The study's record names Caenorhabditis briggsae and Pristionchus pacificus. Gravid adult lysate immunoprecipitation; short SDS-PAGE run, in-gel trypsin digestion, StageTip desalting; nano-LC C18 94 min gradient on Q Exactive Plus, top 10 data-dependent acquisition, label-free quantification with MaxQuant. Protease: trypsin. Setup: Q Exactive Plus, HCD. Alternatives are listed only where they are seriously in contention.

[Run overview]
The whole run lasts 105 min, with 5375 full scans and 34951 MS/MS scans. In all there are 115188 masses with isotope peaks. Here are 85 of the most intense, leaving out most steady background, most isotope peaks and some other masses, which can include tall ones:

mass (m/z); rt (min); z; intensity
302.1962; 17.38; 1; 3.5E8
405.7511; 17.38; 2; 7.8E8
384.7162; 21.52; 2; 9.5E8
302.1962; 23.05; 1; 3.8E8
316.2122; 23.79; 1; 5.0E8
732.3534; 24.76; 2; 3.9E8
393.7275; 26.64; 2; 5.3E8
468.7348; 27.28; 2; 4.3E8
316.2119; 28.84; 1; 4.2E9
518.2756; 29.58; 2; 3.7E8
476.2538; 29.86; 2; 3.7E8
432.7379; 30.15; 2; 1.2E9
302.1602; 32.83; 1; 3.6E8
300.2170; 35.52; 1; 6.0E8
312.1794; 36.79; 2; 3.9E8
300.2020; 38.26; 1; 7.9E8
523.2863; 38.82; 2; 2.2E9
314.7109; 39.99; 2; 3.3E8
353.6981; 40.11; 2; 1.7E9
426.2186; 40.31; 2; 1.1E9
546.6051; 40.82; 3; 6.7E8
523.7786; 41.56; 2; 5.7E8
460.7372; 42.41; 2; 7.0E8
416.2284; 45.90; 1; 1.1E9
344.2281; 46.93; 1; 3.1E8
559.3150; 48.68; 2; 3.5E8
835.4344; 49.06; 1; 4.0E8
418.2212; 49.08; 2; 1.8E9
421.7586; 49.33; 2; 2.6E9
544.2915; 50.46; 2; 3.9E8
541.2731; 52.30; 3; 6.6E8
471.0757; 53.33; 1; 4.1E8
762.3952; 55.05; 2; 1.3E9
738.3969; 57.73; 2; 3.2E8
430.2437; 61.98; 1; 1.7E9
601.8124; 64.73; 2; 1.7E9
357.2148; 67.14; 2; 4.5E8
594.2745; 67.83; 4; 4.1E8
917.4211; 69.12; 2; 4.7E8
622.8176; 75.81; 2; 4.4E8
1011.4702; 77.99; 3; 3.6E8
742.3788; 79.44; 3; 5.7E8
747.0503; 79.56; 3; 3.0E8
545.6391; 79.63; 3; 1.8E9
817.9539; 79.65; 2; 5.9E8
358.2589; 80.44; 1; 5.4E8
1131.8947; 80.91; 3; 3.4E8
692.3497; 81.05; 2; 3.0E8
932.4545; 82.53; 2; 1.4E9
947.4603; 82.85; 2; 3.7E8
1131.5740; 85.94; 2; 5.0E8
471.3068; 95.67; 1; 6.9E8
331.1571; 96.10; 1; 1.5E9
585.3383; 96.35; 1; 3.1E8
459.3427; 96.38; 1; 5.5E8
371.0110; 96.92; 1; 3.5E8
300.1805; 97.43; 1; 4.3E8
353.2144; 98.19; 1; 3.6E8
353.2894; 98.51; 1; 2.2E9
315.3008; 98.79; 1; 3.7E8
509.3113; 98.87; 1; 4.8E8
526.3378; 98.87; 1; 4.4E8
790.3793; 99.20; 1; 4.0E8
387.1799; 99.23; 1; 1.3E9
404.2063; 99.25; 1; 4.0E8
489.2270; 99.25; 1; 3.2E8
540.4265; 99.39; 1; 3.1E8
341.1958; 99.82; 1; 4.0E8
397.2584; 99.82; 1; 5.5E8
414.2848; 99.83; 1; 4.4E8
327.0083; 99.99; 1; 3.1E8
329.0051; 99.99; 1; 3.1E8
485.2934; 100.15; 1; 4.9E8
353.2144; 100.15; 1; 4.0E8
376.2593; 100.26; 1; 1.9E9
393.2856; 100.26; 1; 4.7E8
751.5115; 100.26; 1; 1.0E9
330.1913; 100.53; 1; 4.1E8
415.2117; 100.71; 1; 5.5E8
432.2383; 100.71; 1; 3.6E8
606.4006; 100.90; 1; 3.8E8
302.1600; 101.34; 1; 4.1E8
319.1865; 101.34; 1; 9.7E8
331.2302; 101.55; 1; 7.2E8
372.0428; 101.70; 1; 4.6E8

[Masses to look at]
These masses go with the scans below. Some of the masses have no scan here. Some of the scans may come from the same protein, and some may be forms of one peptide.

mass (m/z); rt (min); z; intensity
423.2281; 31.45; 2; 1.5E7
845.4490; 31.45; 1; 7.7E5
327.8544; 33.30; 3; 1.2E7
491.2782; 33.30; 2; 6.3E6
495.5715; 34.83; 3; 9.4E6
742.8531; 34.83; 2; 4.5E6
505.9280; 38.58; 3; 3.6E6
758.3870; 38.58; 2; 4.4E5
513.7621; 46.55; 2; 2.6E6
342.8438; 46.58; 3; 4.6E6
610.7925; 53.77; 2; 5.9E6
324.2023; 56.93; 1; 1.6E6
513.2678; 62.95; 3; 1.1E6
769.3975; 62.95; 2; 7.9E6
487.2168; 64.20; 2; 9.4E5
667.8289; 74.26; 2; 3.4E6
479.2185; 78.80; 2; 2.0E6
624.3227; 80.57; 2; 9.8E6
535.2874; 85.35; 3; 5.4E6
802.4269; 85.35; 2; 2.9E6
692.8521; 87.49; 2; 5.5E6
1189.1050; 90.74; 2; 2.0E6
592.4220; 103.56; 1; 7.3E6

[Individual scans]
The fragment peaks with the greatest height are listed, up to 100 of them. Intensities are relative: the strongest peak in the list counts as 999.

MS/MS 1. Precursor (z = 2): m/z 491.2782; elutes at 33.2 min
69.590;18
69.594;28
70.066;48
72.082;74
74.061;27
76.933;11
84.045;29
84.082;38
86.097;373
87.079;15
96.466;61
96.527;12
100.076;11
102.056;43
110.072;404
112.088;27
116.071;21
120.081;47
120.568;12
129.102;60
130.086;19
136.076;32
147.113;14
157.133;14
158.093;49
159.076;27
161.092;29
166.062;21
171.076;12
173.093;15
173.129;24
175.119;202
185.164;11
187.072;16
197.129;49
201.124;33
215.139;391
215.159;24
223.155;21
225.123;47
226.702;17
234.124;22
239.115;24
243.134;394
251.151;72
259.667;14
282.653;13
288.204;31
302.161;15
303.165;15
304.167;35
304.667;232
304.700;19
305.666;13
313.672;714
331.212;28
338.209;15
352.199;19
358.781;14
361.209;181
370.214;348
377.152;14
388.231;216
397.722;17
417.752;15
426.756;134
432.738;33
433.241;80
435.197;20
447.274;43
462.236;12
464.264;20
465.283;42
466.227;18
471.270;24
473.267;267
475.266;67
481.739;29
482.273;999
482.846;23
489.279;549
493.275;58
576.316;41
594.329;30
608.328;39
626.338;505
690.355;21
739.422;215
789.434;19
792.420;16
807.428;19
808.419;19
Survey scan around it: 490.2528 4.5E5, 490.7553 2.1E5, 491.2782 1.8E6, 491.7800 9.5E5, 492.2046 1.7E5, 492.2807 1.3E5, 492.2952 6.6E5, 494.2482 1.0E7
Peptide: ELLHTGGVR
Match confidence: near certain
From: Ucr-1 (WBGene00111182, A0A2A6CQV5, Pristionchus pacificus)
Assigned peaks:
| m/z | ion |
|---|---|
| 72.082 | V immonium |
| 74.061 | T immonium |
| 84.045 | E-18 immonium |
| 86.097 | L/I immonium |
| 102.056 | a1 |
| 110.072 | H immonium |
| 112.088 | R-17 immonium |
| 158.093 | y1-17 |
| 159.076 | internal TG |
| 175.119 | y1 |
| 215.139 | a2 |
| 223.155 | internal LH-28 |
| 225.123 | b2-18 |
| 239.115 | internal HT |
| 243.134 | b2 |
| 251.151 | internal LH |
| 304.667 | y6-18^2 |
| 313.672 | y6^2 |
| 331.212 | y3 |
| 338.209 | b3-18 |
| 352.199 | internal LHT |
| 361.209 | y7-18^2 |
| 370.214 | y7^2 |
| 388.231 | y4 |
| 417.752 | y8-18^2 |
| 426.756 | y8^2 |
| 465.283 | a4 |
| 471.270 | y5-18 |
| 475.266 | b4-18 |
| 482.273 | prec-18^2 |
| 489.279 | y5 |
| 493.275 | b4 |
| 576.316 | b5-18 |
| 594.329 | b5 |
| 608.328 | y6-18 |
| 626.338 | y6 |
| 690.355 | b7-18 |
| 739.422 | y7 |

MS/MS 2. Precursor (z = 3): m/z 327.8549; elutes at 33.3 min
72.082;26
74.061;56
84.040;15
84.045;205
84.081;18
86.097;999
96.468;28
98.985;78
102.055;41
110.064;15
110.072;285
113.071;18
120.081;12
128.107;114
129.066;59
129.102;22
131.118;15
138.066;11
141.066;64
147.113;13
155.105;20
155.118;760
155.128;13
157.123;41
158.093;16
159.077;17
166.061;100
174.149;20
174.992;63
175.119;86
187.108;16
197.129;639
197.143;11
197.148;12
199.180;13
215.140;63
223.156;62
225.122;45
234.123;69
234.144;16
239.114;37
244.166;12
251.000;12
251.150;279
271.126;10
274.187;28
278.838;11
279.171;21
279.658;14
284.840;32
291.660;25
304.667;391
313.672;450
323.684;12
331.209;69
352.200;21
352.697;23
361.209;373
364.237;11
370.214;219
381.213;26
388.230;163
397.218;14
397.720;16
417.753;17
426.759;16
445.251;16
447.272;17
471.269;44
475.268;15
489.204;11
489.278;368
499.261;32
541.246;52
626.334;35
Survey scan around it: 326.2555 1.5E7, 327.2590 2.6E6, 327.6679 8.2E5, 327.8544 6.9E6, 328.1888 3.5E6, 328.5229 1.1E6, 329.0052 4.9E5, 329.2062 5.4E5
The same neutral mass as scan 1, at another charge and at about the same time. Recurring here: that scan's y1, y3, y4, y5, y6, y6^2, y7^2 and y8^2.
Peptide: ELLHTGGVR
Match confidence: near certain
From: Ucr-1 (WBGene00111182, A0A2A6CQV5, Pristionchus pacificus)
Assigned peaks:
| m/z | ion |
|---|---|
| 72.082 | V immonium |
| 74.061 | T immonium |
| 84.045 | E-18 immonium |
| 86.097 | L/I immonium |
| 102.055 | a1 |
| 110.072 | H immonium |
| 141.066 | internal TG-18 |
| 158.093 | y1-17 |
| 159.077 | internal TG |
| 175.119 | y1 |
| 215.140 | a2 |
| 223.156 | internal LH-28 |
| 225.122 | b2-18 |
| 239.114 | internal HT |
| 251.150 | internal LH |
| 274.187 | y2 |
| 284.840 | y8^3 |
| 304.667 | y6-18^2 |
| 313.672 | y6^2 |
| 331.209 | y3 |
| 352.200 | internal LHT |
| 361.209 | y7-18^2 |
| 364.237 | internal LLH |
| 370.214 | y7^2 |
| 388.230 | y4 |
| 417.753 | y8-18^2 |
| 426.759 | y8^2 |
| 471.269 | y5-18 |
| 475.268 | b4-18 |
| 489.278 | y5 |
| 626.334 | y6 |

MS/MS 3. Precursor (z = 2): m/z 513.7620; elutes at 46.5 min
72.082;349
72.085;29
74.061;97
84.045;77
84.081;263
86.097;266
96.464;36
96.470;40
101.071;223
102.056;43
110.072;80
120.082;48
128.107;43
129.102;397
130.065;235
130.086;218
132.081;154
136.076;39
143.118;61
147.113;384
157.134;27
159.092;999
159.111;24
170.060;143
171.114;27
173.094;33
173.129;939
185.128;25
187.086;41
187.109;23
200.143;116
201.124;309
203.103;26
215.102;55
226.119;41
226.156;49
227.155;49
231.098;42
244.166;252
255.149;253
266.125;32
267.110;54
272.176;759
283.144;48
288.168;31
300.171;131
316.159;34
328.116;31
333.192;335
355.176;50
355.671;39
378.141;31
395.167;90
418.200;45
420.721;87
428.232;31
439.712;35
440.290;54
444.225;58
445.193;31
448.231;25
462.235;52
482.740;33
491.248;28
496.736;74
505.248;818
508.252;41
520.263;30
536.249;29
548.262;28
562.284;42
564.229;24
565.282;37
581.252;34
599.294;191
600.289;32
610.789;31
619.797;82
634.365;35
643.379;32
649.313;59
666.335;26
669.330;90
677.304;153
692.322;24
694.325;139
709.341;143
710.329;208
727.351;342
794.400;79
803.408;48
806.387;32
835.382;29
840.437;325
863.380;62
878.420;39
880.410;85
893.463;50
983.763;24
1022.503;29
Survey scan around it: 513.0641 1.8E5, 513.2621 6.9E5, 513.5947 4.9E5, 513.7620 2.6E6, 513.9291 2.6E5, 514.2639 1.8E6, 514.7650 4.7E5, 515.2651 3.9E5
Peptide: WLQHEWK
Match confidence: near certain
From: Ucr-1 (WBGene00111182, A0A2A6CQV5, Pristionchus pacificus)
Assigned peaks:
| m/z | ion |
|---|---|
| 84.045 | E-18 immonium |
| 84.081 | K-17 immonium |
| 86.097 | L/I immonium |
| 101.071 | Q immonium |
| 102.056 | E immonium |
| 110.072 | H immonium |
| 129.102 | y1-18 |
| 130.086 | y1-17 |
| 147.113 | y1 |
| 159.092 | W immonium |
| 266.125 | internal QH |
| 267.110 | internal HE |
| 272.176 | a2 |
| 283.144 | b4^2 |
| 300.171 | b2 |
| 333.192 | y2 |
| 355.176 | y5-18^2 |
| 395.167 | internal QHE |
| 420.721 | y6^2 |
| 428.232 | b3 |
| 444.225 | y3-18 |
| 462.235 | y3 |
| 505.248 | prec-17^2 |
| 508.252 | internal LQHE |
| 548.262 | b4-17 |
| 565.282 | b4 |
| 599.294 | y4 |
| 666.335 | a5 |
| 677.304 | b5-17 |
| 694.325 | b5 |
| 709.341 | y5-18 |
| 710.329 | y5-17 |
| 727.351 | y5 |
| 840.437 | y6 |
| 863.380 | b6-17 |
| 880.410 | b6 |
Another precursor seems to contribute: TVVDTEVC[Carbamidomethyl]GHPVPK/3 at m/z 513.26, with b2 201.124, y2 244.166, y4 440.290, y6 634.365, y7 794.400, y8 893.463, y9 1022.503

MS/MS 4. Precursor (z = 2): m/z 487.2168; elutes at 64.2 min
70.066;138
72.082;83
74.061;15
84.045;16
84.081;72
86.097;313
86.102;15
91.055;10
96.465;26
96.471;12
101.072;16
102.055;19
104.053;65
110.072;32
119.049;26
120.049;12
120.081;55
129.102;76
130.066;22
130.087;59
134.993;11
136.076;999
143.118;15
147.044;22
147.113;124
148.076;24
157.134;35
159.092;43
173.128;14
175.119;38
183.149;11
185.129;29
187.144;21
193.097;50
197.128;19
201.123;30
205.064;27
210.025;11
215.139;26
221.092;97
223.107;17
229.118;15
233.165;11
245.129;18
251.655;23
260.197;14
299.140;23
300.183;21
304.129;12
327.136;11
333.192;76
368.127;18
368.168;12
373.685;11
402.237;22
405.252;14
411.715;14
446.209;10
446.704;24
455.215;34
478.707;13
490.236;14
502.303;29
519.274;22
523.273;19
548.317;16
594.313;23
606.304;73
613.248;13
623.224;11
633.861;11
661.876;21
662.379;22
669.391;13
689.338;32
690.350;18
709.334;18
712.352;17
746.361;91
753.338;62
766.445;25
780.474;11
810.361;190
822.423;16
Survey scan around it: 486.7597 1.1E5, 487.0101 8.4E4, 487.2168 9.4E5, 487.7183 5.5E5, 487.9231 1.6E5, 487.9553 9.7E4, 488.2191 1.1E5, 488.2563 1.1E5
Peptide: YGM[Oxidation]SWWK
Match confidence: near certain
From: Ucr-1 (WBGene00111182, A0A2A6CQV5, Pristionchus pacificus)
Assigned peaks:
| m/z | ion |
|---|---|
| 84.081 | K-17 immonium |
| 104.053 | M immonium |
| 129.102 | y1-18 |
| 130.087 | y1-17 |
| 136.076 | Y immonium |
| 147.113 | y1 |
| 159.092 | W immonium |
| 193.097 | a2 |
| 205.064 | internal GM[Oxidation] |
| 221.092 | b2 |
| 304.129 | b3-64 |
| 333.192 | y2 |
| 368.127 | b3 |
| 368.168 | y5-18^2 |
| 455.215 | prec-64^2 |
| 478.707 | prec-17^2 |
| 519.274 | y3 |
| 606.304 | y4 |
| 623.224 | b5-18 |
| 689.338 | y5-64 |
| 746.361 | y6-64 |
| 753.338 | y5 |
| 810.361 | y6 |

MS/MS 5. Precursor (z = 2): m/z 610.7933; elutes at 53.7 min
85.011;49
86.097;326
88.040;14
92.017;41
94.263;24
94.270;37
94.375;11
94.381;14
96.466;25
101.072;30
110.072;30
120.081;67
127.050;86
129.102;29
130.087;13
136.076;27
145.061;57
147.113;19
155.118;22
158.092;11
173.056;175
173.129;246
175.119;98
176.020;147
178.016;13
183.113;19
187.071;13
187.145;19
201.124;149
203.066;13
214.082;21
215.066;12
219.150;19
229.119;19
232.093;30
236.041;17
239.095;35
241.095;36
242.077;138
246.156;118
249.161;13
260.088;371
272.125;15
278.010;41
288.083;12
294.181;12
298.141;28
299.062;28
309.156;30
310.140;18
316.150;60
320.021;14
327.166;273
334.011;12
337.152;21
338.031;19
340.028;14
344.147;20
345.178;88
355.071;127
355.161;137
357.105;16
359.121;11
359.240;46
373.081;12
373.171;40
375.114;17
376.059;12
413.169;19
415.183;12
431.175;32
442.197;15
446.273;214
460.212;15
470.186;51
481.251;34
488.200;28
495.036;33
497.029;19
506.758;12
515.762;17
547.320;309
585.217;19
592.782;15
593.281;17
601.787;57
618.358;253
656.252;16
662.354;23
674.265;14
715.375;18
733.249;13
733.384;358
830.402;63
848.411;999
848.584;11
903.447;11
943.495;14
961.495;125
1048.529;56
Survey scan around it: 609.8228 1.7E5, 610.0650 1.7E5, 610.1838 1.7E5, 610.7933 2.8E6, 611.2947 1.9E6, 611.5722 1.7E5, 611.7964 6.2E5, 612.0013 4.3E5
Peptide: GDSLDDATSIAR
Match confidence: near certain
From: Ucr-1 (WBGene00111182, A0A2A6CQV5, Pristionchus pacificus)
Assigned peaks:
| m/z | ion |
|---|---|
| 86.097 | L/I immonium |
| 88.040 | D immonium |
| 145.061 | a2 |
| 158.092 | y1-17 |
| 173.056 | b2 |
| 173.129 | internal SL-28 |
| 175.119 | y1 |
| 183.113 | internal SL-18 |
| 187.071 | internal DA |
| 201.124 | internal SL |
| 203.066 | internal DS |
| 229.119 | internal LD |
| 232.093 | a3 |
| 242.077 | b3-18 |
| 246.156 | y2 |
| 260.088 | b3 |
| 298.141 | internal DSL-18 |
| 316.150 | internal DSL |
| 344.147 | internal LDD |
| 345.178 | a4 |
| 355.161 | b4-18 |
| 359.240 | y3 |
| 373.171 | b4 |
| 415.183 | internal LDDA |
| 431.175 | internal DSLD |
| 446.273 | y4 |
| 470.186 | b5-18 |
| 481.251 | y9^2 |
| 488.200 | b5 |
| 515.762 | y10-18^2 |
| 547.320 | y5 |
| 585.217 | b6-18 |
| 601.787 | prec-18^2 |
| 618.358 | y6 |
| 656.252 | b7-18 |
| 674.265 | b7 |
| 715.375 | y7-18 |
| 733.384 | y7 |
| 830.402 | y8-18 |
| 848.411 | y8 |
| 961.495 | y9 |
| 1048.529 | y10 |

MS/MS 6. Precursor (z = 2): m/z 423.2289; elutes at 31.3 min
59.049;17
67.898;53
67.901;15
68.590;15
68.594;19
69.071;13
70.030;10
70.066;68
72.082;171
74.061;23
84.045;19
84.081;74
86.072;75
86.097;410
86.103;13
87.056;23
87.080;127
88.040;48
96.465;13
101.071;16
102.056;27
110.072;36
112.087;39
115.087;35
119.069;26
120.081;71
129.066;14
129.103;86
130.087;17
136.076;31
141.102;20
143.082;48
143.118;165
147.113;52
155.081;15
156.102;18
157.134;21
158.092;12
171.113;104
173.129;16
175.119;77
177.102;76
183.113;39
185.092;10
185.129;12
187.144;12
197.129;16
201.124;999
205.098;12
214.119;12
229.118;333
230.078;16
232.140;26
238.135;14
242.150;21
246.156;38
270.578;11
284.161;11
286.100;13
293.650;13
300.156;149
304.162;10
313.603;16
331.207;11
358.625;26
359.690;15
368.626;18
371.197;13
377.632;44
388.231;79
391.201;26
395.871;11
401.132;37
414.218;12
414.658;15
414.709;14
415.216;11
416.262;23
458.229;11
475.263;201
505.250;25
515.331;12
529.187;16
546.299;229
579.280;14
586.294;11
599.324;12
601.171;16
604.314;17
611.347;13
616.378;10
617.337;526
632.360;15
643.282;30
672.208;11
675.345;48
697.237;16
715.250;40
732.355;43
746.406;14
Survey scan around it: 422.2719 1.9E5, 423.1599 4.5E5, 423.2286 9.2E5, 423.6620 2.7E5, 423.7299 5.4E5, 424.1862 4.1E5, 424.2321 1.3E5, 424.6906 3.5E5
Peptide: DIAASGVGR
Match confidence: near certain
From: Ucr-1 (WBGene00111182, A0A2A6CQV5, Pristionchus pacificus)
Assigned peaks:
| m/z | ion |
|---|---|
| 72.082 | V immonium |
| 86.097 | L/I immonium |
| 88.040 | a1 |
| 112.087 | R-17 immonium |
| 115.087 | internal AA-28 |
| 143.082 | internal AA |
| 157.134 | internal IA-28 |
| 158.092 | y1-17 |
| 175.119 | y1 |
| 185.129 | internal IA |
| 201.124 | a2 |
| 214.119 | internal GVG |
| 229.118 | b2 |
| 232.140 | y2 |
| 238.135 | y5^2 |
| 300.156 | b3 |
| 331.207 | y3 |
| 388.231 | y4 |
| 414.218 | prec-18^2 |
| 458.229 | b5 |
| 475.263 | y5 |
| 546.299 | y6 |
| 599.324 | y7-18 |
| 617.337 | y7 |

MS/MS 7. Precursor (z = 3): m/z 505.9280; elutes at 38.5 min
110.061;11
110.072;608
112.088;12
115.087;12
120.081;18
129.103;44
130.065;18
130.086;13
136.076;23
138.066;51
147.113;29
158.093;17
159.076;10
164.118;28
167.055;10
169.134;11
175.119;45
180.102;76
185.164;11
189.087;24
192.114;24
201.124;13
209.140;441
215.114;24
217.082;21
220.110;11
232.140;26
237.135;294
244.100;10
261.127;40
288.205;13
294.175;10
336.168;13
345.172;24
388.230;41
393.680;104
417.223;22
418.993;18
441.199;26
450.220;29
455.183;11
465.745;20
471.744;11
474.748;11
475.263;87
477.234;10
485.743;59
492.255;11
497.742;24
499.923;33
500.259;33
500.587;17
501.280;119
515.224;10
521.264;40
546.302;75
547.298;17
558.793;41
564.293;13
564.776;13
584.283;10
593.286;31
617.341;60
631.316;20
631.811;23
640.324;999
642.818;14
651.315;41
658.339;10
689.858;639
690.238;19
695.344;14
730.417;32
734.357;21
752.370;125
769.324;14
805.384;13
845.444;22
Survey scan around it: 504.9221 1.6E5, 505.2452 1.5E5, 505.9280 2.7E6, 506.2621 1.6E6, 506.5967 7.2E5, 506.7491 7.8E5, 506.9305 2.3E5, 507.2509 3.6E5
Against scan 6, the neutral mass is about 670.32 Da heavier. Shared peaks include that scan's y1, y2, y4, y5, y6 and y7.
Peptide: HVYDRDIAASGVGR
Match confidence: near certain
From: Ucr-1 (WBGene00111182, A0A2A6CQV5, Pristionchus pacificus)
Assigned peaks:
| m/z | ion |
|---|---|
| 110.072 | H immonium |
| 112.088 | R-17 immonium |
| 136.076 | Y immonium |
| 158.093 | y1-17 |
| 159.076 | internal AS |
| 175.119 | y1 |
| 209.140 | a2 |
| 215.114 | y2-17 |
| 232.140 | y2 |
| 237.135 | b2 |
| 336.168 | b5^2 |
| 388.230 | y4 |
| 393.680 | b6^2 |
| 450.220 | b7^2 |
| 475.263 | y5 |
| 477.234 | b8-17^2 |
| 485.743 | b8^2 |
| 499.923 | prec-18^3 |
| 500.259 | prec-17^3 |
| 501.280 | y10^2 |
| 515.224 | b4 |
| 521.264 | b9^2 |
| 546.302 | y6 |
| 558.793 | y11^2 |
| 564.776 | b10^2 |
| 584.283 | b11-18^2 |
| 593.286 | b11^2 |
| 617.341 | y7 |
| 631.316 | y12-18^2 |
| 631.811 | y12-17^2 |
| 640.324 | y12^2 |
| 642.818 | b12^2 |
| 689.858 | y13^2 |
| 730.417 | y8 |
| 769.324 | b6-17 |
| 845.444 | y9 |

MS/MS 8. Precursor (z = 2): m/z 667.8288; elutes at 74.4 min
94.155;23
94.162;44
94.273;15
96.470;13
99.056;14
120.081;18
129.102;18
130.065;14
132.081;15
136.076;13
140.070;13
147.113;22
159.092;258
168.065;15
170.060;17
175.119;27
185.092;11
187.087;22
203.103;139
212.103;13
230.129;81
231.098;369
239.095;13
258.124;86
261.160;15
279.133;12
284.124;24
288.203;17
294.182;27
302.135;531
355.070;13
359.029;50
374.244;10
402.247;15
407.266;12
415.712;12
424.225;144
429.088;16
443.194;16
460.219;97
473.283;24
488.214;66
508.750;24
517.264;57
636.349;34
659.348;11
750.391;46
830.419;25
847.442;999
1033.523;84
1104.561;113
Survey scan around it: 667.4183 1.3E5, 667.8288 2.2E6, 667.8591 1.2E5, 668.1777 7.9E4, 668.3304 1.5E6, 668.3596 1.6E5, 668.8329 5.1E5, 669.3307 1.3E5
Peptide: TEAWPNYANLR
Match confidence: near certain
From: Ucr-1 (WBGene00111182, A0A2A6CQV5, Pristionchus pacificus)
Assigned peaks:
| m/z | ion |
|---|---|
| 136.076 | Y immonium |
| 159.092 | W immonium |
| 175.119 | y1 |
| 203.103 | a2 |
| 212.103 | internal PN |
| 230.129 | internal AW-28 |
| 231.098 | b2 |
| 258.124 | internal AW |
| 284.124 | b3-18 |
| 288.203 | y2 |
| 302.135 | b3 |
| 402.247 | y3 |
| 415.712 | y7-17^2 |
| 424.225 | y7^2 |
| 460.219 | a4 |
| 473.283 | y4 |
| 488.214 | b4 |
| 508.750 | y8-17^2 |
| 517.264 | y8^2 |
| 636.349 | y5 |
| 750.391 | y6 |
| 830.419 | y7-17 |
| 847.442 | y7 |
| 1033.523 | y8 |
| 1104.561 | y9 |

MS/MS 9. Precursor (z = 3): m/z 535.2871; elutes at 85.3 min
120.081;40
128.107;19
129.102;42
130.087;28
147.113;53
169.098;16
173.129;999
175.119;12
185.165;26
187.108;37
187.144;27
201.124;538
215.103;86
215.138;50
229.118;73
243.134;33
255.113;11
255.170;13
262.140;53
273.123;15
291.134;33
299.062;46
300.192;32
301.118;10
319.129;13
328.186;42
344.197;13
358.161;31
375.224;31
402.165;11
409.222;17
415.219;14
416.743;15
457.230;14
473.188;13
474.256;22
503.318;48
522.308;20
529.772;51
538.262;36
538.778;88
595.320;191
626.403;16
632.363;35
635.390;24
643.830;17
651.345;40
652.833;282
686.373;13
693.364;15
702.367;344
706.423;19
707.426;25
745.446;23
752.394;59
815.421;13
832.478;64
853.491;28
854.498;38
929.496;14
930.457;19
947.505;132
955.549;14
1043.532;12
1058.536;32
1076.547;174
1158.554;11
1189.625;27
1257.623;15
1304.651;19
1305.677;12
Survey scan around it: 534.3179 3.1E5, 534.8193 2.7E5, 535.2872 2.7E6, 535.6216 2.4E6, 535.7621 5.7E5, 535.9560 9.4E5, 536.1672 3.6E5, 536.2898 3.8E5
Peptide: SLVDIEDSLEKLDK
Match confidence: near certain
From: Ucr-1 (WBGene00111182, A0A2A6CQV5, Pristionchus pacificus)
Assigned peaks:
| m/z | ion |
|---|---|
| 129.102 | y1-18 |
| 130.087 | y1-17 |
| 147.113 | y1 |
| 173.129 | a2 |
| 187.108 | internal VD-28 |
| 201.124 | b2 |
| 215.103 | internal VD |
| 215.138 | internal IE-28 |
| 229.118 | internal DI |
| 243.134 | internal IE |
| 262.140 | y2 |
| 300.192 | b3 |
| 328.186 | internal LVD |
| 358.161 | internal DIE |
| 375.224 | y3 |
| 415.219 | b4 |
| 416.743 | y7^2 |
| 457.230 | internal VDIE |
| 473.188 | internal DIED |
| 474.256 | y8^2 |
| 503.318 | y4 |
| 529.772 | y9-18^2 |
| 538.778 | y9^2 |
| 595.320 | y10^2 |
| 632.363 | y5 |
| 643.830 | y11-18^2 |
| 652.833 | y11^2 |
| 693.364 | y12-18^2 |
| 702.367 | y12^2 |
| 745.446 | y6 |
| 832.478 | y7 |
| 929.496 | y8-18 |
| 947.505 | y8 |
| 1058.536 | y9-18 |
| 1076.547 | y9 |
| 1189.625 | y10 |
| 1304.651 | y11 |

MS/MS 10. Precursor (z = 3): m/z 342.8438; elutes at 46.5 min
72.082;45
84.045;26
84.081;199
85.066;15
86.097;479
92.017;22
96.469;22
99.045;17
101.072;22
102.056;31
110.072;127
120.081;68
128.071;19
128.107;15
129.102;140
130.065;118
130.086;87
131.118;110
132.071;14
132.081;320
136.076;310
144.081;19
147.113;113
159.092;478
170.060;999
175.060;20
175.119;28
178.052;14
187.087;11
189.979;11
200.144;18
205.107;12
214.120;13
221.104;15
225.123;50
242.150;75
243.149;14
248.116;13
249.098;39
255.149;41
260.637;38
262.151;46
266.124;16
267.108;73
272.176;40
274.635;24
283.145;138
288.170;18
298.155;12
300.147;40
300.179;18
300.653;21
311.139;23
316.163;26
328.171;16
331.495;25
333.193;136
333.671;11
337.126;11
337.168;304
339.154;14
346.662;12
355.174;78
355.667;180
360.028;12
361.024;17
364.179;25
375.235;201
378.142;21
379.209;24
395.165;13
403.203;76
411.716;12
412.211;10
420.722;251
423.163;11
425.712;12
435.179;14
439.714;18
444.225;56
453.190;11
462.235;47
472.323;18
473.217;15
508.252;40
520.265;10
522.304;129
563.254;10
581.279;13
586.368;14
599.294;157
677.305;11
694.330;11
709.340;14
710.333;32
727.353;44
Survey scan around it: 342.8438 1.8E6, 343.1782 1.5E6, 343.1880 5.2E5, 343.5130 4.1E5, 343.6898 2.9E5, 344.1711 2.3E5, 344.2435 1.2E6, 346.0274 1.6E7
The same neutral mass as scan 3, at another charge and at about the same time. Recurring here: that scan's b4^2, b5, y1, y2, y3, y4, y5 and y6^2.
Peptide: WLQHEWK
Match confidence: near certain
From: Ucr-1 (WBGene00111182, A0A2A6CQV5, Pristionchus pacificus)
Assigned peaks:
| m/z | ion |
|---|---|
| 84.045 | E-18 immonium |
| 84.081 | K-17 immonium |
| 86.097 | L/I immonium |
| 101.072 | Q immonium |
| 102.056 | E immonium |
| 110.072 | H immonium |
| 129.102 | y1-18 |
| 130.086 | y1-17 |
| 147.113 | y1 |
| 159.092 | W immonium |
| 242.150 | internal LQ |
| 249.098 | internal HE-18 |
| 266.124 | internal QH |
| 267.108 | internal HE |
| 272.176 | a2 |
| 274.635 | b4-17^2 |
| 283.145 | b4^2 |
| 300.147 | y4^2 |
| 316.163 | y2-17 |
| 333.193 | y2 |
| 337.168 | prec-17^3 |
| 339.154 | b5-17^2 |
| 355.174 | y5-18^2 |
| 355.667 | y5-17^2 |
| 364.179 | y5^2 |
| 379.209 | internal LQH |
| 395.165 | internal QHE |
| 411.716 | y6-18^2 |
| 412.211 | y6-17^2 |
| 420.722 | y6^2 |
| 435.179 | internal HEW-18 |
| 444.225 | y3-18 |
| 453.190 | internal HEW |
| 462.235 | y3 |
| 508.252 | internal LQHE |
| 581.279 | y4-18 |
| 599.294 | y4 |
| 677.305 | b5-17 |
| 694.330 | b5 |
| 709.340 | y5-18 |
| 710.333 | y5-17 |
| 727.353 | y5 |

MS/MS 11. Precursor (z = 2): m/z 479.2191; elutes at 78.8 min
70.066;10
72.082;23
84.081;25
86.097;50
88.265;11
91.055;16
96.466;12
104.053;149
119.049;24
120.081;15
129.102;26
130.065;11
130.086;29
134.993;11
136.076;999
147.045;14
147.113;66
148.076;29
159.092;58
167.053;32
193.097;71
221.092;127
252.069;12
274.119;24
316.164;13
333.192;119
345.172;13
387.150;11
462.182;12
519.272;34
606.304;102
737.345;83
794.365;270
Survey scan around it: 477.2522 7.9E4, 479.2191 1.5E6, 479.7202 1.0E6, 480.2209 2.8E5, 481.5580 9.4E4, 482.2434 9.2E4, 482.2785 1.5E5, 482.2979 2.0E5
Compared with scan 4, the neutral mass is about 16.00 Da lighter. Recurring here: that scan's b2, y1, y2, y3 and y4. Shifted by that mass: scan 4's y5 to 737.345, y6 to 794.365.
Peptide: YGMSWWK
Match confidence: near certain
From: Ucr-1 (WBGene00111182, A0A2A6CQV5, Pristionchus pacificus)
Assigned peaks:
| m/z | ion |
|---|---|
| 84.081 | K-17 immonium |
| 104.053 | M immonium |
| 129.102 | y1-18 |
| 130.086 | y1-17 |
| 136.076 | Y immonium |
| 147.113 | y1 |
| 159.092 | W immonium |
| 193.097 | a2 |
| 221.092 | b2 |
| 274.119 | internal SW |
| 316.164 | y2-17 |
| 333.192 | y2 |
| 462.182 | internal GMSW |
| 519.272 | y3 |
| 606.304 | y4 |
| 737.345 | y5 |
| 794.365 | y6 |

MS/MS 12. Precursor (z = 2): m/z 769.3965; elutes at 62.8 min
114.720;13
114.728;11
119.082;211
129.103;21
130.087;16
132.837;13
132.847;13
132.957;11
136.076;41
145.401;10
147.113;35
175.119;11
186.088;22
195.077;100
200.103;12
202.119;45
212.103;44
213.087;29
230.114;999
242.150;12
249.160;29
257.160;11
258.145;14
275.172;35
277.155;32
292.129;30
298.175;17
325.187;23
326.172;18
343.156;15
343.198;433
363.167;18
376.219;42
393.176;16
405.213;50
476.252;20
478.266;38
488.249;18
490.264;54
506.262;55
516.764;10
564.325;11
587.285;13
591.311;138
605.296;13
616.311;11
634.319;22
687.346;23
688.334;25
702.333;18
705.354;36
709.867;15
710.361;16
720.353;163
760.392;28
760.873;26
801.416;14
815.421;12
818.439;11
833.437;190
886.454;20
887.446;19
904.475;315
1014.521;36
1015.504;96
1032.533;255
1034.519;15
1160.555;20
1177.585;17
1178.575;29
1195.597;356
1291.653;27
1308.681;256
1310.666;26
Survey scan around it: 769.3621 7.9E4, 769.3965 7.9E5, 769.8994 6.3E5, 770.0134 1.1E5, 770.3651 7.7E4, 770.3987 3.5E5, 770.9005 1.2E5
Peptide: TQLYQALETNTQK
Match confidence: near certain
From: Ucr-1 (WBGene00111182, A0A2A6CQV5, Pristionchus pacificus)
Assigned peaks:
| m/z | ion |
|---|---|
| 129.103 | y1-18 |
| 130.087 | y1-17 |
| 136.076 | Y immonium |
| 147.113 | y1 |
| 200.103 | internal QA |
| 202.119 | a2 |
| 212.103 | b2-18 |
| 213.087 | b2-17 |
| 230.114 | b2 |
| 242.150 | internal QL |
| 249.160 | internal LY-28 |
| 257.160 | y2-18 |
| 258.145 | y2-17 |
| 275.172 | y2 |
| 277.155 | internal LY |
| 292.129 | internal YQ |
| 325.187 | b3-18 |
| 326.172 | b3-17 |
| 343.198 | b3 |
| 363.167 | internal YQA |
| 376.219 | y3 |
| 405.213 | internal QLY |
| 476.252 | internal LYQA |
| 478.266 | a4 |
| 488.249 | b4-18 |
| 490.264 | y4 |
| 506.262 | b4 |
| 591.311 | y5 |
| 616.311 | b5-18 |
| 634.319 | b5 |
| 687.346 | b6-18 |
| 688.334 | b6-17 |
| 705.354 | b6 |
| 709.867 | y12-18^2 |
| 710.361 | y12-17^2 |
| 720.353 | y6 |
| 760.392 | prec-18^2 |
| 801.416 | b7-17 |
| 815.421 | y7-18 |
| 818.439 | b7 |
| 833.437 | y7 |
| 887.446 | y8-17 |
| 904.475 | y8 |
| 1014.521 | y9-18 |
| 1015.504 | y9-17 |
| 1032.533 | y9 |
| 1177.585 | y10-18 |
| 1178.575 | y10-17 |
| 1195.597 | y10 |
| 1291.653 | y11-17 |
| 1308.681 | y11 |

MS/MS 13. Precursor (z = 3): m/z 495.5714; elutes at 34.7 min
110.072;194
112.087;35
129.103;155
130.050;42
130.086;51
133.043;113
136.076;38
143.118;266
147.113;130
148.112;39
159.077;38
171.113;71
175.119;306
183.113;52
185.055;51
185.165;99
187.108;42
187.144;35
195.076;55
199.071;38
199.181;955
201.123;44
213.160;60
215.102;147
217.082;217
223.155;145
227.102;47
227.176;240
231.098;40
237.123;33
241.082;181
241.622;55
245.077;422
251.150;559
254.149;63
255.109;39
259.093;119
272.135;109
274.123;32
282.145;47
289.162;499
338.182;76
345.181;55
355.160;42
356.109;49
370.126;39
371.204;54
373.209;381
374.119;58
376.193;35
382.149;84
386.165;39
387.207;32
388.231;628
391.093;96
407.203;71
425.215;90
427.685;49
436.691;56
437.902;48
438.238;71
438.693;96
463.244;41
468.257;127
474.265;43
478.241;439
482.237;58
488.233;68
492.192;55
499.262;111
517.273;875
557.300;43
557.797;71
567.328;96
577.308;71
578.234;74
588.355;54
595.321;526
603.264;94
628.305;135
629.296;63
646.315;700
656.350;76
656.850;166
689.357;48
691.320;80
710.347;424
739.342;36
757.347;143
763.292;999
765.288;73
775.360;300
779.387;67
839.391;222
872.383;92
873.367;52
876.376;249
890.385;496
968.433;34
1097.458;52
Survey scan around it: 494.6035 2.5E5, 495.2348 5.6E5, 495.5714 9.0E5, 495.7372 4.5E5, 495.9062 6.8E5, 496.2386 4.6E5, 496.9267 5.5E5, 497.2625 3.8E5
Peptide: HLSSAVDEEEVNR
Match confidence: near certain
From: Ucr-1 (WBGene00111182, A0A2A6CQV5, Pristionchus pacificus)
Assigned peaks:
| m/z | ion |
|---|---|
| 110.072 | H immonium |
| 112.087 | R-17 immonium |
| 143.118 | internal AV-28 |
| 159.077 | internal SA |
| 171.113 | internal AV |
| 175.119 | y1 |
| 183.113 | internal LS-18 |
| 187.108 | internal VD-28 |
| 201.123 | internal LS |
| 215.102 | internal VD |
| 217.082 | internal DE-28 |
| 223.155 | a2 |
| 231.098 | internal EE-28 |
| 241.082 | internal EE-18 |
| 245.077 | internal DE |
| 251.150 | b2 |
| 259.093 | internal EE |
| 272.135 | y2-17 |
| 289.162 | y2 |
| 338.182 | b3 |
| 356.109 | internal DEE-18 |
| 371.204 | y3-17 |
| 374.119 | internal DEE |
| 388.231 | y3 |
| 407.203 | b4-18 |
| 425.215 | b4 |
| 436.691 | y7-18^2 |
| 478.241 | b5-18 |
| 499.262 | y4-18 |
| 517.273 | y4 |
| 567.328 | a6 |
| 577.308 | b6-18 |
| 595.321 | b6 |
| 628.305 | y5-18 |
| 629.296 | y5-17 |
| 646.315 | y5 |
| 710.347 | b7 |
| 757.347 | y6-18 |
| 775.360 | y6 |
| 839.391 | b8 |
| 872.383 | y7-18 |
| 873.367 | y7-17 |
| 890.385 | y7 |
| 968.433 | b9 |

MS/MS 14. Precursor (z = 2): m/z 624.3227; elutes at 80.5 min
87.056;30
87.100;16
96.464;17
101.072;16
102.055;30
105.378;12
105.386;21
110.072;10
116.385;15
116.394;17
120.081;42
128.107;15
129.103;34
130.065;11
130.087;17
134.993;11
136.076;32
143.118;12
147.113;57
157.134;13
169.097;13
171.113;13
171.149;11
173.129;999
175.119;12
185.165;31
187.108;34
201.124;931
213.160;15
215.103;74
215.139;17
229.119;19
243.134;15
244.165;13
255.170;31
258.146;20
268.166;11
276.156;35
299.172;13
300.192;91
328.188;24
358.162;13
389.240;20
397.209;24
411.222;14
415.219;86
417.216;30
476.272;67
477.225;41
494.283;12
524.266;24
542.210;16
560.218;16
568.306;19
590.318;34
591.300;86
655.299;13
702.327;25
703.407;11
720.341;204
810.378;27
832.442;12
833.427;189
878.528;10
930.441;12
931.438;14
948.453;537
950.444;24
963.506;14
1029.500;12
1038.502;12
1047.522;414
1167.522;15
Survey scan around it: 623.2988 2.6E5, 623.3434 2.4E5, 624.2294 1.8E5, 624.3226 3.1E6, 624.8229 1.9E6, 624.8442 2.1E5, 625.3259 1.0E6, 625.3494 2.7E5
Compared with scan 9, this peptide measures about 356.21 Da lighter. Recurring here: scan 9's b2, b3, b4 and y1. Shifted by that mass: that scan's y5 to 276.156 (y2 here), y6 to 389.240 (y3 here), y7 to 476.272 (y4 here), y8 to 591.300 (y5 here), y9 to 720.341 (y6 here).
Peptide: SLVDIEDSLEK
Match confidence: near certain
From: Ucr-1 (WBGene00111182, A0A2A6CQV5, Pristionchus pacificus)
Assigned peaks:
| m/z | ion |
|---|---|
| 102.055 | E immonium |
| 129.103 | y1-18 |
| 130.087 | y1-17 |
| 147.113 | y1 |
| 173.129 | a2 |
| 185.165 | internal LV-28 |
| 187.108 | internal VD-28 |
| 201.124 | b2 |
| 213.160 | internal LV |
| 215.103 | internal VD |
| 215.139 | internal IE-28 |
| 229.119 | internal DI |
| 243.134 | internal IE |
| 258.146 | y2-18 |
| 276.156 | y2 |
| 300.192 | b3 |
| 328.188 | internal LVD |
| 358.162 | internal DIE |
| 389.240 | y3 |
| 397.209 | b4-18 |
| 415.219 | b4 |
| 417.216 | y7^2 |
| 476.272 | y4 |
| 524.266 | y9^2 |
| 591.300 | y5 |
| 702.327 | y6-18 |
| 720.341 | y6 |
| 833.427 | y7 |
| 930.441 | y8-18 |
| 931.438 | y8-18 isotope |
| 948.453 | y8 |
| 1047.522 | y9 |

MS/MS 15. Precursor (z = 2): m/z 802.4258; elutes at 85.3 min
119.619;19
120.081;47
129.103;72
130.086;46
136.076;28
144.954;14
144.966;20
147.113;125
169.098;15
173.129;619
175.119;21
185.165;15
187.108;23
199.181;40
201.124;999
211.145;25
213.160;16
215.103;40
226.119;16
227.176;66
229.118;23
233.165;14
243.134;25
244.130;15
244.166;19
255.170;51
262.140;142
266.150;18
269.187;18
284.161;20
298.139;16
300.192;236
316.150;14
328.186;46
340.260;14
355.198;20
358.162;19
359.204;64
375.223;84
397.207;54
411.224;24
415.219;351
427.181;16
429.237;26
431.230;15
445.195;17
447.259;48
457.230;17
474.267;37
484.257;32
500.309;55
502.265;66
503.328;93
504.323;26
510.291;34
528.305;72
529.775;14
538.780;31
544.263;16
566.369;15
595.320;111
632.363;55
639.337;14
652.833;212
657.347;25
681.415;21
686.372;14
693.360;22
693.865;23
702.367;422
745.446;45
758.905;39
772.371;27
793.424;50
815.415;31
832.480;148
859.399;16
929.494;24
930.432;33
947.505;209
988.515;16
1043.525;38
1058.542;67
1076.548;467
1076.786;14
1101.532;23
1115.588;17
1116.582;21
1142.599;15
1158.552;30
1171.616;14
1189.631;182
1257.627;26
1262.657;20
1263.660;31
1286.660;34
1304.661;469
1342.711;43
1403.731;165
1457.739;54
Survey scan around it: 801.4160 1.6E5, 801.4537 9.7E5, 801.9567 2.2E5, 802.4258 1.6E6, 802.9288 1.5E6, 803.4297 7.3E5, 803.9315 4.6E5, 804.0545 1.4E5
The same neutral mass as scan 9, at another charge and at about the same time. Recurring here: that scan's y8, y9, y9^2, y10, y10^2, y11, y11^2 and y12^2.
Peptide: SLVDIEDSLEKLDK
Match confidence: near certain
From: Ucr-1 (WBGene00111182, A0A2A6CQV5, Pristionchus pacificus)
Assigned peaks:
| m/z | ion |
|---|---|
| 129.103 | y1-18 |
| 130.086 | y1-17 |
| 147.113 | y1 |
| 173.129 | a2 |
| 185.165 | internal LV-28 |
| 187.108 | internal VD-28 |
| 201.124 | b2 |
| 213.160 | internal LV |
| 215.103 | internal VD |
| 229.118 | internal DI |
| 243.134 | internal IE |
| 244.130 | y2-18 |
| 262.140 | y2 |
| 298.139 | internal DSL-18 |
| 300.192 | b3 |
| 316.150 | internal DSL |
| 328.186 | internal LVD |
| 358.162 | internal DIE |
| 375.223 | y3 |
| 397.207 | b4-18 |
| 415.219 | b4 |
| 445.195 | internal IEDS |
| 457.230 | internal VDIE |
| 500.309 | a5 |
| 510.291 | b5-18 |
| 528.305 | b5 |
| 529.775 | y9-18^2 |
| 538.780 | y9^2 |
| 595.320 | y10^2 |
| 632.363 | y5 |
| 639.337 | b6-18 |
| 652.833 | y11^2 |
| 657.347 | b6 |
| 693.360 | y12-18^2 |
| 693.865 | y12-18^2 isotope |
| 702.367 | y12^2 |
| 745.446 | y6 |
| 758.905 | y13^2 |
| 772.371 | b7 |
| 793.424 | prec-18^2 |
| 832.480 | y7 |
| 859.399 | b8 |
| 929.494 | y8-18 |
| 947.505 | y8 |
| 1058.542 | y9-18 |
| 1076.548 | y9 |
| 1101.532 | b10 |
| 1171.616 | y10-18 |
| 1189.631 | y10 |
| 1286.660 | y11-18 |
| 1304.661 | y11 |
| 1342.711 | b12 |
| 1403.731 | y12 |
| 1457.739 | b13 |

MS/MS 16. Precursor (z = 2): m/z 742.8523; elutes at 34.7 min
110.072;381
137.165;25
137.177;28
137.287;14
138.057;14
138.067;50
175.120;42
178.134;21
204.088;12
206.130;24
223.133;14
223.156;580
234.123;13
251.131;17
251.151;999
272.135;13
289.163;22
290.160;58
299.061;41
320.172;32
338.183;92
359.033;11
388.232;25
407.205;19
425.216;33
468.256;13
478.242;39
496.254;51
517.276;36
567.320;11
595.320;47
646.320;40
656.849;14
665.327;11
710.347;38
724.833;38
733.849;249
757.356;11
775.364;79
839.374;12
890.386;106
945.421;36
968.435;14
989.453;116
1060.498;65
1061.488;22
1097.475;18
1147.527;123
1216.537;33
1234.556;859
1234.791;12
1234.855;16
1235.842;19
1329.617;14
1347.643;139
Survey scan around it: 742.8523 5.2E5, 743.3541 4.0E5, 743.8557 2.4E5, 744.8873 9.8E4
Same neutral mass as scan 13, at another charge and at about the same time. Shared peaks include that scan's b9, y1, y2, y3, y4, y5, y6 and y7.
Peptide: HLSSAVDEEEVNR
Match confidence: near certain
From: Ucr-1 (WBGene00111182, A0A2A6CQV5, Pristionchus pacificus)
Assigned peaks:
| m/z | ion |
|---|---|
| 110.072 | H immonium |
| 175.120 | y1 |
| 223.156 | a2 |
| 251.151 | b2 |
| 272.135 | y2-17 |
| 289.163 | y2 |
| 320.172 | b3-18 |
| 338.183 | b3 |
| 388.232 | y3 |
| 407.205 | b4-18 |
| 425.216 | b4 |
| 468.256 | a5 |
| 478.242 | b5-18 |
| 496.254 | b5 |
| 517.276 | y4 |
| 595.320 | b6 |
| 646.320 | y5 |
| 665.327 | y12-18^2 |
| 710.347 | b7 |
| 733.849 | prec-18^2 |
| 757.356 | y6-18 |
| 775.364 | y6 |
| 890.386 | y7 |
| 968.435 | b9 |
| 989.453 | y8 |
| 1060.498 | y9 |
| 1097.475 | b10 |
| 1147.527 | y10 |
| 1216.537 | y11-18 |
| 1234.556 | y11 |
| 1329.617 | y12-18 |
| 1347.643 | y12 |

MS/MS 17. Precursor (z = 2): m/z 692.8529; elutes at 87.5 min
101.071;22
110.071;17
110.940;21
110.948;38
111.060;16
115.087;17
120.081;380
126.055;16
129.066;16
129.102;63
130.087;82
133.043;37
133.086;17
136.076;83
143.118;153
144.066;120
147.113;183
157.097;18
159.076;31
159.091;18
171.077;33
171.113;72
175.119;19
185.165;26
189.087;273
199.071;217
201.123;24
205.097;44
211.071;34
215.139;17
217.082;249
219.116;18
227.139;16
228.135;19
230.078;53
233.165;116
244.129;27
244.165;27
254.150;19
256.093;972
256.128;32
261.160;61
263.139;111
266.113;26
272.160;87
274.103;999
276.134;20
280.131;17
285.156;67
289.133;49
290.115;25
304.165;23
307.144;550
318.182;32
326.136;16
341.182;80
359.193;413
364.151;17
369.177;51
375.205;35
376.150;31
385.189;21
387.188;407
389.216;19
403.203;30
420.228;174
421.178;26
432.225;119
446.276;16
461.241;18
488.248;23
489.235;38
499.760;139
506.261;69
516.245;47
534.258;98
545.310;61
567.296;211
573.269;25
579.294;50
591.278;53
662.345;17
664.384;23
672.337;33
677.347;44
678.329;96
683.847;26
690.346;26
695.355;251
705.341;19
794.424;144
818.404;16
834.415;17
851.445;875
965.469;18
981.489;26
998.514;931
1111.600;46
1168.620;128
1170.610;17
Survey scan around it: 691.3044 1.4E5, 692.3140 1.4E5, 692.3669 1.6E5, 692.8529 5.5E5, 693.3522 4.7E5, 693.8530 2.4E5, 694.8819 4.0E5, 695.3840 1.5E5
Peptide: DTGLFGVQFIC[Carbamidomethyl]K
Match confidence: near certain
From: Ucr-1 (WBGene00111182, A0A2A6CQV5, Pristionchus pacificus)
Assigned peaks:
| m/z | ion |
|---|---|
| 101.071 | Q immonium |
| 120.081 | F immonium |
| 129.102 | y1-18 |
| 130.087 | y1-17 |
| 133.043 | C(cam) immonium |
| 143.118 | internal GL-28 |
| 147.113 | y1 |
| 157.097 | internal GV |
| 159.076 | internal TG |
| 171.113 | internal GL |
| 189.087 | a2 |
| 199.071 | b2-18 |
| 205.097 | internal FG |
| 217.082 | b2 |
| 228.135 | internal VQ |
| 233.165 | internal LF-28 |
| 254.150 | internal TGL-18 |
| 256.093 | b3-18 |
| 261.160 | internal LF |
| 272.160 | internal TGL |
| 274.103 | b3 |
| 276.134 | internal QF |
| 285.156 | internal GVQ |
| 289.133 | y2-18 |
| 290.115 | y2-17 |
| 304.165 | internal FGV |
| 307.144 | y2 |
| 318.182 | internal GLF |
| 359.193 | a4 |
| 369.177 | b4-18 |
| 375.205 | internal VQF |
| 387.188 | b4 |
| 389.216 | internal QFI |
| 403.203 | y3-17 |
| 420.228 | y3 |
| 432.225 | internal FGVQ |
| 499.760 | y8^2 |
| 506.261 | a5 |
| 516.245 | b5-18 |
| 534.258 | b5 |
| 567.296 | y4 |
| 573.269 | b6-18 |
| 591.278 | b6 |
| 672.337 | b7-18 |
| 678.329 | y5-17 |
| 683.847 | prec-18^2 |
| 690.346 | b7 |
| 695.355 | y5 |
| 794.424 | y6 |
| 818.404 | b8 |
| 834.415 | y7-17 |
| 851.445 | y7 |
| 965.469 | b9 |
| 981.489 | y8-17 |
| 998.514 | y8 |
| 1111.600 | y9 |
| 1168.620 | y10 |

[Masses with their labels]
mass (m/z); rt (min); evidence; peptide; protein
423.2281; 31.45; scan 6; DIAASGVGR; Ucr-1 (A0A2A6CQV5)
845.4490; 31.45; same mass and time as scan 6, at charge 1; DIAASGVGR; Ucr-1 (A0A2A6CQV5)
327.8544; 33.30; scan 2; ELLHTGGVR; Ucr-1 (A0A2A6CQV5)
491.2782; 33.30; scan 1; ELLHTGGVR; Ucr-1 (A0A2A6CQV5)
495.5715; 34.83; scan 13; HLSSAVDEEEVNR; Ucr-1 (A0A2A6CQV5)
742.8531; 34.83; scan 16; HLSSAVDEEEVNR; Ucr-1 (A0A2A6CQV5)
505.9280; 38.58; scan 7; HVYDRDIAASGVGR; Ucr-1 (A0A2A6CQV5)
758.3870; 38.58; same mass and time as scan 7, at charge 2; HVYDRDIAASGVGR; Ucr-1 (A0A2A6CQV5)
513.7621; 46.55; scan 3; WLQHEWK; Ucr-1 (A0A2A6CQV5)
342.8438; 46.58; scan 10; WLQHEWK; Ucr-1 (A0A2A6CQV5)
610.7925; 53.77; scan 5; GDSLDDATSIAR; Ucr-1 (A0A2A6CQV5)
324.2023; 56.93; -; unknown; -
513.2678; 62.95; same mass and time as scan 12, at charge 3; TQLYQALETNTQK; Ucr-1 (A0A2A6CQV5)
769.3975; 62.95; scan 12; TQLYQALETNTQK; Ucr-1 (A0A2A6CQV5)
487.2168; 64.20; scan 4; YGM[Oxidation]SWWK; Ucr-1 (A0A2A6CQV5)
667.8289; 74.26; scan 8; TEAWPNYANLR; Ucr-1 (A0A2A6CQV5)
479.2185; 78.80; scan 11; YGMSWWK; Ucr-1 (A0A2A6CQV5)
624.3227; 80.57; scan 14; SLVDIEDSLEK; Ucr-1 (A0A2A6CQV5)
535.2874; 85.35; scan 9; SLVDIEDSLEKLDK; Ucr-1 (A0A2A6CQV5)
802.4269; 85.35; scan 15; SLVDIEDSLEKLDK; Ucr-1 (A0A2A6CQV5)
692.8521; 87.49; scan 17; DTGLFGVQFIC[Carbamidomethyl]K; Ucr-1 (A0A2A6CQV5)
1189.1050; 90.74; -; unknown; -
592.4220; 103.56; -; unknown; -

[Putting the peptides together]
- Scans 1, 2, 3, 4, 5, 6, 7, 8, 9, 10, 11, 12, 13, 14, 15, 16 and 17: 12 peptides of Ucr-1 (WBGene00111182, A0A2A6CQV5, Pristionchus pacificus). These scans cover residues 319-362, 369-381, 388-410 and 420-451 of its 452 residues.